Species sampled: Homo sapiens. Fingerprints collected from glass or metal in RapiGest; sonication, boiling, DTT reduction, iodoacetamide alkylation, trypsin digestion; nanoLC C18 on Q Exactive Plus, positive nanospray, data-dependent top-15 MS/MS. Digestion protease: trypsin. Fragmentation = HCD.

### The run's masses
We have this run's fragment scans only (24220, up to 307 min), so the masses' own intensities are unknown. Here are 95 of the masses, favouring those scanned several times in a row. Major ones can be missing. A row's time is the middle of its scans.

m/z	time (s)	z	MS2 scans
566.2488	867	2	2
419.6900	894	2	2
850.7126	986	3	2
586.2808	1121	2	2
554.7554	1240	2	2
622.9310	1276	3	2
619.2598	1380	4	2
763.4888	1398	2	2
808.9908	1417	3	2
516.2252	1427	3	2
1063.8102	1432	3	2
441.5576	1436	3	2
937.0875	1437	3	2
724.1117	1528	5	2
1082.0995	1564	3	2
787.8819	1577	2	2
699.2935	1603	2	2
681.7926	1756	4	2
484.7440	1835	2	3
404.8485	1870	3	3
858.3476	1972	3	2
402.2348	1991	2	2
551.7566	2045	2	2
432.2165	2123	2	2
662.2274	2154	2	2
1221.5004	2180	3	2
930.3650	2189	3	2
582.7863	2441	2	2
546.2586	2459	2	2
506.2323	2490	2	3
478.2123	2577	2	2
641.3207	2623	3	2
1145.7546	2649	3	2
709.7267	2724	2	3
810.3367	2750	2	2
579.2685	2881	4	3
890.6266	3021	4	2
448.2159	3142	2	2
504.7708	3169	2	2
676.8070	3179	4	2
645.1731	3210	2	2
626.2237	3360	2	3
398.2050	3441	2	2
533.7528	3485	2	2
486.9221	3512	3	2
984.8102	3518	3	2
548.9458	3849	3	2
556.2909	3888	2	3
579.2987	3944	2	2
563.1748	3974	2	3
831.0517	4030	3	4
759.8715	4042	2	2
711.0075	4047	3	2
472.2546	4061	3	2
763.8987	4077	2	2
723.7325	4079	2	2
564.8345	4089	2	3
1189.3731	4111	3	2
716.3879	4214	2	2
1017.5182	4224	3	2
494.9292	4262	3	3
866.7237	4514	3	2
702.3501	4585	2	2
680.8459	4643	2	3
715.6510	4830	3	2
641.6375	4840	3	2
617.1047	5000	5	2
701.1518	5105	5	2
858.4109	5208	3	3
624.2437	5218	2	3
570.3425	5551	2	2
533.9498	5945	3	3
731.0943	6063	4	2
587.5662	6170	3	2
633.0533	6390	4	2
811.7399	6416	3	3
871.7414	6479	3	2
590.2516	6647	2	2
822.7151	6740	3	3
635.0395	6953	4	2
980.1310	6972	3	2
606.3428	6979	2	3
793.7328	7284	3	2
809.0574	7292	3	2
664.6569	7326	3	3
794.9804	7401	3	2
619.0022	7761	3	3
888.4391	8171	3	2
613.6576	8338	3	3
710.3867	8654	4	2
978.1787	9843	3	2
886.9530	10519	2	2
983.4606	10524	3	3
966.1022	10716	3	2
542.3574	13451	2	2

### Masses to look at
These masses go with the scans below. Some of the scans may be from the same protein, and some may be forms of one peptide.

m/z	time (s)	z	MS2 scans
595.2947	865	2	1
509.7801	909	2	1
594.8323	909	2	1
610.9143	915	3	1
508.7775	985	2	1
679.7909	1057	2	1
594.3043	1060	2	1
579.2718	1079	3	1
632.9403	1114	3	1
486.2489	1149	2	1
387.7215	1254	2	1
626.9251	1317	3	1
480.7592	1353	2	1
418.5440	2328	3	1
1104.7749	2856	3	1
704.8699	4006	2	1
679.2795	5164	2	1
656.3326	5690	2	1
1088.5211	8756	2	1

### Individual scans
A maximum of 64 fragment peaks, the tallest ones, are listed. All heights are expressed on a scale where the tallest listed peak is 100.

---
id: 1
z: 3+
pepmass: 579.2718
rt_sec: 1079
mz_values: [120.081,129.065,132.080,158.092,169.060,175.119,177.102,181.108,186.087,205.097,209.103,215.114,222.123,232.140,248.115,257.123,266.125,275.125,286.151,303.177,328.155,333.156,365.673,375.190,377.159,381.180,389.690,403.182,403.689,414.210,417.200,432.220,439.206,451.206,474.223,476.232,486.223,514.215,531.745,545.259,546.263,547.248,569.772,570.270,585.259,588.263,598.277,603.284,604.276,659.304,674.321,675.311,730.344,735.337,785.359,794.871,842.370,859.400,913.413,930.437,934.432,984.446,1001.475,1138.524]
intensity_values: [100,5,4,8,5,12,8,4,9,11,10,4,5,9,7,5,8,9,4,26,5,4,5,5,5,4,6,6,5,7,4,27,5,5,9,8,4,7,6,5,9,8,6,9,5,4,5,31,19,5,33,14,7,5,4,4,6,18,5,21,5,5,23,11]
Explained peaks:
imm. F	120.081
GA internal	129.065
y1-NH3	158.092
y1	175.119
a2	177.102
AH-CO internal	181.108
GQ internal	186.087
b2	205.097
AH internal	209.103
y2-NH3	215.114
y2	232.140
QGA internal	257.123
GAH internal	266.125
HH internal	275.125
y3-NH3	286.151
y3	303.177
b3	333.156
GAHH internal	403.182
b8²⁺	403.689
y4-H2O	414.210
AHHA internal	417.200
y4	432.220
b9²⁺	439.206
b11²⁺	531.745
y5	546.263
y12²⁺	569.772
b6	598.277
y6	603.284
y7	674.321
b7	735.337
y8-NH3	785.359
y17²⁺	794.871
y9-NH3	842.370
y9	859.400
y10-NH3	913.413
y10	930.437
b10	934.432
y11-NH3	984.446
y11	1001.475
y12	1138.524
Proposed peptide: FGQGAHHAAGQAGNEAGR - firm, 99%
Protein: Suprabasin (SBSN, Q6UWP8)

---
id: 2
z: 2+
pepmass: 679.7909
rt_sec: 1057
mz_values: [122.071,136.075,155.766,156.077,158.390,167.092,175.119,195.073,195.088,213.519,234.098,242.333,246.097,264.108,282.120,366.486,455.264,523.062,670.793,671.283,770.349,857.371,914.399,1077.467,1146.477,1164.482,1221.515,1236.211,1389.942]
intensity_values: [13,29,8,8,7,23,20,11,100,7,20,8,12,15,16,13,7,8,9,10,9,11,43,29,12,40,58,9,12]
Explained peaks:
imm. Y	136.075
a2	167.092
y1	175.119
b2	195.088
b3-H2O	264.108
b3	282.120
parent-H2O²⁺	670.793
parent-NH3²⁺	671.283
y8	770.349
y9	857.371
y10	914.399
y11	1077.467
y12-H2O	1146.477
y12	1164.482
y13	1221.515
Proposed peptide: HGSYGSGSSSGGYR - firm, 99%
Protein: Keratin, type II cytoskeletal 1 (KRT1, P04264) (or a close relative)

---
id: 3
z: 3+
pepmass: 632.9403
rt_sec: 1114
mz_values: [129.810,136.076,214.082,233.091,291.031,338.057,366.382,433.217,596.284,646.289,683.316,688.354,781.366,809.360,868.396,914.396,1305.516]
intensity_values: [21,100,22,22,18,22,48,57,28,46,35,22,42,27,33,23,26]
Explained peaks:
imm. Y	136.076
y5	433.217
y6	596.284
b8	646.289
y7	683.316
a9	781.366
b9	809.360
y10	914.396
Proposed peptide: RGSSSGGGYSSGSSSYGSGGR - good, 90%
Protein: Keratin, type II cytoskeletal 2 epidermal (KRT2, P35908) (or a close relative)

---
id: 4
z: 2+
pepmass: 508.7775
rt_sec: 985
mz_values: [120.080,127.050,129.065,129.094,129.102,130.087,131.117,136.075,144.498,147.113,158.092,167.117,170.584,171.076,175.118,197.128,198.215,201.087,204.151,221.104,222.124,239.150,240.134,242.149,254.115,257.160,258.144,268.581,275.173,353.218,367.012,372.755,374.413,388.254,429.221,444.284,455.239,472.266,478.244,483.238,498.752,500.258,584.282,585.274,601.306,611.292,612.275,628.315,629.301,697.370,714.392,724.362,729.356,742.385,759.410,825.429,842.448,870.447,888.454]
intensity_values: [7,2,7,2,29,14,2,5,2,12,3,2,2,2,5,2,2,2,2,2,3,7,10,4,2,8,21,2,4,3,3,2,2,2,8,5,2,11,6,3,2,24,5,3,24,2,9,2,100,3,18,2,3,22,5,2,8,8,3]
Explained peaks:
y1-H2O	129.102
y1-NH3	130.087
y1	147.113
AE internal	201.087
IQ internal	242.149
y2-H2O	257.160
y2-NH3	258.144
y2	275.173
y3	388.254
b4	429.221
a5	472.266
b5	500.258
a6	601.306
b6-H2O	611.292
b6-NH3	612.275
b6	629.301
a7	714.392
b7	742.385
a8	842.448
b8	870.447
Proposed peptide: RTGNAEIQK - firm, 99%
Protein: Plakophilin-1 (PKP1, Q13835)

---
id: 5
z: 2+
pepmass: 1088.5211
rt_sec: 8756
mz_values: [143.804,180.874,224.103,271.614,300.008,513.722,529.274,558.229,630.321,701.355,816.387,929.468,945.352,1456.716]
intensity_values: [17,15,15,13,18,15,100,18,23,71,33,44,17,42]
Explained peaks:
y4	529.274
y5	630.321
y6	701.355
y7	816.387
y8	929.468
y13	1456.716
Proposed peptide: SDLGPSYGGWQVLDATPQER - good, 90%
Protein: Protein-glutamine gamma-glutamyltransferase E (TGM3, Q08188)

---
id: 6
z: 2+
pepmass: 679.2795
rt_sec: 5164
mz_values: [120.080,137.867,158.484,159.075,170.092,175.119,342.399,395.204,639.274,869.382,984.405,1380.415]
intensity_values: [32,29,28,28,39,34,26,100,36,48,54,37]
Explained peaks: no ion series assigned
Proposed peptide: unknown

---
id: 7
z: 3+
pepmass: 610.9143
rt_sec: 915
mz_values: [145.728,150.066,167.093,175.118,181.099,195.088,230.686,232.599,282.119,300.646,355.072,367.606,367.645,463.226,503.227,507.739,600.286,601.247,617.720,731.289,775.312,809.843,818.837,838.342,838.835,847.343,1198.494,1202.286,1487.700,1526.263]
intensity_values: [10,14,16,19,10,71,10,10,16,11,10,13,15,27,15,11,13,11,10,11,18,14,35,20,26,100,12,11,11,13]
Explained peaks: no ion series assigned
Proposed peptide: unassigned

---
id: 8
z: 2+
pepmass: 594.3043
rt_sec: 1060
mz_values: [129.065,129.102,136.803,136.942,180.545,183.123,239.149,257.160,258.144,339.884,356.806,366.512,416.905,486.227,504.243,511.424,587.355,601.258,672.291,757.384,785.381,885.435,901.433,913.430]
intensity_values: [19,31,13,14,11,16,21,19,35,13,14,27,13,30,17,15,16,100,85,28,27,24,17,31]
Explained peaks:
y1-H2O	129.102
y2-H2O	257.160
y2-NH3	258.144
b4	486.227
y5	587.355
b5	601.258
b6	672.291
a7	757.384
b7	785.381
a8	885.435
b8	913.430
Proposed peptide: RAEEN(deam)ALQQK - firm, 99%
Protein: Desmoplakin (DSP, P15924)

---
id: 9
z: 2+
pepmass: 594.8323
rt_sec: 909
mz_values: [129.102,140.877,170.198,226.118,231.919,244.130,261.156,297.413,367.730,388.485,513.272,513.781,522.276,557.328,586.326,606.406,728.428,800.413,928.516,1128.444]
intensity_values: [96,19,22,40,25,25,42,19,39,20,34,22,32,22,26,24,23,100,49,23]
Explained peaks:
y1-H2O	129.102
y2-NH3	244.130
y2	261.156
b9-NH3²⁺	513.272
b5	557.328
parent-NH3²⁺	586.326
b7	800.413
b8	928.516
Proposed peptide: GK(me3)ISEQDKNK - speculative, 25%
Protein: Heat shock-related 70 kDa protein 2 (HSPA2, P54652), if the peptide is right

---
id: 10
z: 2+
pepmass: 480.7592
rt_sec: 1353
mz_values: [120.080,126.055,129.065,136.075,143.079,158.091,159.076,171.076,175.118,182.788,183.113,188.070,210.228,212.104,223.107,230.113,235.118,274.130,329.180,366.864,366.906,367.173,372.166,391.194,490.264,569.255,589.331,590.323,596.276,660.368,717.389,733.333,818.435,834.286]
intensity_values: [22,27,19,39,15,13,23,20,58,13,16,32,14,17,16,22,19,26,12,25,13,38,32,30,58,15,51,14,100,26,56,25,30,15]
Explained peaks:
b2	143.079
y1-NH3	158.091
y1	175.118
ATG-H2O internal	212.104
ATG internal	230.113
TGAV internal	329.180
y3	391.194
y4	490.264
y5	589.331
y6	660.368
y7	717.389
y8	818.435
Proposed peptide: AATGAVVSER - firm, 99%
Protein: Serpin B12 (SERPINB12, Q96P63)

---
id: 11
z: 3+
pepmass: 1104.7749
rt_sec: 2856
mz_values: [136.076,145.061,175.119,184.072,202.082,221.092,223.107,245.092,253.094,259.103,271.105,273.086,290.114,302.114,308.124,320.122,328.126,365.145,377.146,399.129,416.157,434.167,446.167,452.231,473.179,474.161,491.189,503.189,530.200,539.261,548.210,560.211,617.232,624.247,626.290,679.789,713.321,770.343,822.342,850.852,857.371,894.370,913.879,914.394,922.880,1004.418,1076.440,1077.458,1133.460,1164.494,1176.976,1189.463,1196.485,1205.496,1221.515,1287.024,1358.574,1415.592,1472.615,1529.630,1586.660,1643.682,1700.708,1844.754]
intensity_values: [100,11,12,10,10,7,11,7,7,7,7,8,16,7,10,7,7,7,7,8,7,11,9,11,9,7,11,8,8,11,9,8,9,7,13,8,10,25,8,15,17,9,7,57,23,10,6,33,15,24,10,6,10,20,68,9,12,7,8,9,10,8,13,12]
Compared with scan 2, the neutral mass is about 1953.74 Da heavier. The peaks in common include scan 2's y1, y8, y9, y10, y11, y12 and y13.
Explained peaks:
imm. Y	136.076
b2	145.061
y1	175.119
GSG-H2O internal	184.072
GSG internal	202.082
YG internal	221.092
GSGG internal	259.103
b3-H2O	290.114
b3	308.124
b4	365.145
b5-H2O	434.167
b6-H2O	491.189
y5	539.261
b7-H2O	548.210
y6	626.290
y14²⁺	679.789
y7	713.321
y8	770.343
y19²⁺	822.342
y20²⁺	850.852
y9	857.371
y21²⁺	894.370
y22-H2O²⁺	913.879
y10	914.394
y22²⁺	922.880
y23²⁺	1004.418
y25²⁺	1076.440
y11	1077.458
y27²⁺	1133.460
y12	1164.494
y28²⁺	1176.976
y29-H2O²⁺	1196.485
y29²⁺	1205.496
y13	1221.515
y30²⁺	1287.024
y14	1358.574
y15	1415.592
y16	1472.615
y17	1529.630
y18	1586.660
y19	1643.682
y20	1700.708
y22	1844.754
Proposed peptide: GSYGSGGSSYGSGGGSYGSGGGGGGHGSYGSGSSSGGYR - firm, 99%
Protein: Keratin, type II cytoskeletal 1 (KRT1, P04264) (or a close relative)

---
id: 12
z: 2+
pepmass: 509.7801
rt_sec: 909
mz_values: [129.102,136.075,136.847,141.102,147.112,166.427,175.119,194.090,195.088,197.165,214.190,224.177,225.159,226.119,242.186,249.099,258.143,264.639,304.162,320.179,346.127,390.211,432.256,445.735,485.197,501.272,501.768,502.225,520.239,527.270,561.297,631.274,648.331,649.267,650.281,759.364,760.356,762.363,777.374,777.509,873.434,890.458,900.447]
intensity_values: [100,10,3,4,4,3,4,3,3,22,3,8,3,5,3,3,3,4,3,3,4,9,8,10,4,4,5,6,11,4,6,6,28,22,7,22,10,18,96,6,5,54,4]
Explained peaks:
y1-H2O	129.102
y1	147.112
a2	214.190
b2-H2O	224.177
b2-NH3	225.159
b2	242.186
y2-H2O	258.143
ESE internal	346.127
y3	432.256
y7²⁺	445.735
ESER internal	502.225
y4	561.297
y5	648.331
y6-H2O	759.364
y6	777.374
y7-NH3	873.434
y7	890.458
Proposed peptide: KIESEREK - firm, 99%
Protein: Desmoplakin (DSP, P15924)

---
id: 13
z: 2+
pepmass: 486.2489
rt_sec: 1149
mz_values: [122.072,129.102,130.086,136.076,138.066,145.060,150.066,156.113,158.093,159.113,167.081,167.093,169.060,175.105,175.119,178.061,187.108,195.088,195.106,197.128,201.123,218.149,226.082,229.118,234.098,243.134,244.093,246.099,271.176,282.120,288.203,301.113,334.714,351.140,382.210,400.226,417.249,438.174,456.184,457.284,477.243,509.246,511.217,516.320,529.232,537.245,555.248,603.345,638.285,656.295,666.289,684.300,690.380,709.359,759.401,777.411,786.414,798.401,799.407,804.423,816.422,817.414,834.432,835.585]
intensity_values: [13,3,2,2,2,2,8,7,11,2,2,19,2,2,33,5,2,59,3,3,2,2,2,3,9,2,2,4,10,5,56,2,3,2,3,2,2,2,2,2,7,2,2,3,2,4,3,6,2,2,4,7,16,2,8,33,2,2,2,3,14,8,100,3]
Explained peaks:
GS internal	145.060
y1-NH3	158.093
SV-CO internal	159.113
a2	167.093
y1	175.119
SV internal	187.108
b2	195.088
VE-CO internal	201.123
VE internal	229.118
EL internal	243.134
y2-NH3	271.176
b3	282.120
y2	288.203
b4-H2O	351.140
y3	417.249
b5-H2O	438.174
b5	456.184
parent-H2O²⁺	477.243
y4	516.320
b6-H2O	537.245
b6	555.248
y5	603.345
b7-H2O	666.289
b7	684.300
y6	690.380
y7-H2O	759.401
y7	777.411
y8-H2O	816.422
y8	834.432
Proposed peptide: HGSSSVELR - firm, 99%
Protein: Filaggrin-2 (FLG2, Q5D862)

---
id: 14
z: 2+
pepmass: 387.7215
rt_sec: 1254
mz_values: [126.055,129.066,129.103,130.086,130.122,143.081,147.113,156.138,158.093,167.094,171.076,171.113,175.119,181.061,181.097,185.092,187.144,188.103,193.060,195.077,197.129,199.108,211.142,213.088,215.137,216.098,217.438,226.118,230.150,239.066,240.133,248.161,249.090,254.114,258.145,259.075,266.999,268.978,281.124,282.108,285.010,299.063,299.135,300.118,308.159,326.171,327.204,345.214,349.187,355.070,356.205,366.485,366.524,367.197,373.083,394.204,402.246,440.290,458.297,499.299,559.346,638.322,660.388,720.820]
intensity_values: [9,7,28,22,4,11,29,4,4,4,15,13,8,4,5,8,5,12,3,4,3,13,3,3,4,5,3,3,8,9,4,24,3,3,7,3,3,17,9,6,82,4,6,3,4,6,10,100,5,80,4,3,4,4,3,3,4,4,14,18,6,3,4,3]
Explained peaks:
y1-H2O	129.103
y1-NH3	130.086
y1	147.113
a2	188.103
b2	216.098
y2-H2O	230.150
y2	248.161
b3-H2O	299.135
b3-NH3	300.118
y3-H2O	327.204
y3	345.214
y4-H2O	440.290
y4	458.297
y5	559.346
y6	660.388
Proposed peptide: NTTIPTK - firm, 99%
Protein: Heat shock-related 70 kDa protein 2 (HSPA2, P54652) (or a close relative)

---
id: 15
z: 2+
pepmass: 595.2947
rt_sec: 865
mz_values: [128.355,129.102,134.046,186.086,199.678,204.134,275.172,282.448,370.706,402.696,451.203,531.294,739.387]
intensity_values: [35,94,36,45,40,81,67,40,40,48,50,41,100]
Explained peaks:
y1-H2O	129.102
b2	186.086
y2	204.134
y3	275.172
b5	451.203
y6	531.294
y8	739.387
Proposed peptide: GQGAHHAAGQAGK - good, 90%
Protein: Suprabasin (SBSN, Q6UWP8)

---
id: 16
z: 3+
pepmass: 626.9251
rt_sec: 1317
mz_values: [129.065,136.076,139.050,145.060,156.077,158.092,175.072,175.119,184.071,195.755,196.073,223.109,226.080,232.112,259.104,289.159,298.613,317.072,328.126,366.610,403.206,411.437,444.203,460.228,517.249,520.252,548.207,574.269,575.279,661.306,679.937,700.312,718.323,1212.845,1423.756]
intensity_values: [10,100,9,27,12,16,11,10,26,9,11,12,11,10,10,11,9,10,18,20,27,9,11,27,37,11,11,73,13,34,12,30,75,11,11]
Explained peaks:
imm. Y	136.076
b2	145.060
y1-NH3	158.092
SS internal	175.072
y1	175.119
b3-H2O	184.071
b4	259.104
y3	289.159
b5-H2O	328.126
y5	403.206
y6	460.228
y7	517.249
y8	574.269
y9	661.306
y10-H2O	700.312
y10	718.323
Proposed peptide: GSGGSSYGSGGGSYGSGGGGGGGR - good, 90%
Protein: Keratin, type II cytoskeletal 1 (KRT1, P04264) (or a close relative)

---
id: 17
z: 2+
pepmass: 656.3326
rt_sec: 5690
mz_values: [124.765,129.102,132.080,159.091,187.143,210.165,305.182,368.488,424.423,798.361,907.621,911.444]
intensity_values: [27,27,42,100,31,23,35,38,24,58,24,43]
Explained peaks:
y1-H2O	129.102
imm. W	159.091
a2	187.143
y3	305.182
y7	798.361
y8	911.444
Proposed peptide: ITWLYDNTTGK - good, 90%
Protein: Protein-glutamine gamma-glutamyltransferase E (TGM3, Q08188)

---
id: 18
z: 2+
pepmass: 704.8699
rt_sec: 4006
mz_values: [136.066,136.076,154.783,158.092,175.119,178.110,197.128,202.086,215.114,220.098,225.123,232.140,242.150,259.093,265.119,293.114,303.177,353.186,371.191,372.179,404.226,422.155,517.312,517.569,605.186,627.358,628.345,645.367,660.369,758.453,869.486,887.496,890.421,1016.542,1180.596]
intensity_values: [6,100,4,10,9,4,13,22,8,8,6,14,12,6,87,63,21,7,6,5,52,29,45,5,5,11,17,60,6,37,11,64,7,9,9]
Explained peaks:
imm. Y	136.076
y1-NH3	158.092
y1	175.119
y2-NH3	215.114
y2	232.140
LQ internal	242.150
EE internal	259.093
YE-CO internal	265.119
YE internal	293.114
y3	303.177
ELQ internal	371.191
EEL internal	372.179
y4	404.226
YEE internal	422.155
y5	517.312
y6-H2O	627.358
y6-NH3	628.345
y6	645.367
y7	758.453
y8-H2O	869.486
y8	887.496
y9	1016.542
Proposed peptide: TKYEELQITAGR - good, 85%
Protein: Keratin, type II cytoskeletal 6B (KRT6B, P04259) (or a close relative)

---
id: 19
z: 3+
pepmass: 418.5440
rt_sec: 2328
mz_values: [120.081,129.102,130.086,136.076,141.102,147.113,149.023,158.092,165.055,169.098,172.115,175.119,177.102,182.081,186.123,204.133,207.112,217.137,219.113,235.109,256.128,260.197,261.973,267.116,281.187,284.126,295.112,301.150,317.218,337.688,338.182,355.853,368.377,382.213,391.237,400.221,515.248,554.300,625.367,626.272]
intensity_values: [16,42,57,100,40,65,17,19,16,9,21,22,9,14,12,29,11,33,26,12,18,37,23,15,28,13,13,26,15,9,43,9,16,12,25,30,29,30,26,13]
Explained peaks:
y1-H2O	129.102
y1-NH3	130.086
imm. Y	136.076
y1	147.113
AY-CO internal	207.112
AY internal	235.109
y2	260.197
YM-CO internal	267.116
b2-NH3	284.126
YM internal	295.112
b2	301.150
y3	391.237
b3	400.221
b4	515.248
y4	554.300
Proposed peptide: K(cam)DVDNAYMIK - fair, 70%
Protein: Keratin, type II cytoskeletal 2 epidermal (KRT2, P35908) (or a close relative), if the peptide is right

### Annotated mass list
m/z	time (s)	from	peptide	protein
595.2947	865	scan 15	GQGAHHAAGQAGK	SBSN
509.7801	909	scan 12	KIESEREK	DSP
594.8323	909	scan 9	GK(me3)ISEQDKNK (only a guess)	HSPA2, if the peptide is right
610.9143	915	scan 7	unknown	-
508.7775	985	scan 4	RTGNAEIQK	PKP1
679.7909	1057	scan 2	HGSYGSGSSSGGYR	KRT1 (or a close relative)
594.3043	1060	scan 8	RAEEN(deam)ALQQK	DSP
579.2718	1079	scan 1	FGQGAHHAAGQAGNEAGR	SBSN
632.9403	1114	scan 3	RGSSSGGGYSSGSSSYGSGGR	KRT2 (or a close relative)
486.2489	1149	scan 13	HGSSSVELR	FLG2
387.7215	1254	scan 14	NTTIPTK	HSPA2 (or a close relative)
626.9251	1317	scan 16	GSGGSSYGSGGGSYGSGGGGGGGR	KRT1 (or a close relative)
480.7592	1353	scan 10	AATGAVVSER	SERPINB12
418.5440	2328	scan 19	K(cam)DVDNAYMIK (uncertain)	KRT2 (or a close relative), if the peptide is right
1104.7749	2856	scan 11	GSYGSGGSSYGSGGGSYGSGGGGGGHGSYGSGSSSGGYR	KRT1 (or a close relative)
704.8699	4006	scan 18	TKYEELQITAGR	KRT6B (or a close relative)
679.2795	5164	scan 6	unknown	-
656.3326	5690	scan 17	ITWLYDNTTGK	TGM3
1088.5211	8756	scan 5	SDLGPSYGGWQVLDATPQER	TGM3

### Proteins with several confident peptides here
- Scans 1 and 15: 2 peptides of Suprabasin (SBSN, Q6UWP8). These scans cover residues 242-259 and 513-525 of its 590 residues.
- Scans 2, 11 and 16: 3 peptides of Keratin, type II cytoskeletal 1 (KRT1, P04264). These scans cover residues 526-588 of its 644 residues.
- Scans 5 and 17: 2 peptides of Protein-glutamine gamma-glutamyltransferase E (TGM3, Q08188). These scans cover residues 341-360 and 398-408 of its 693 residues.
- Scans 8 and 12: 2 peptides of Desmoplakin (DSP, P15924). These scans cover residues 1269-1278 and 1880-1887 of its 2871 residues.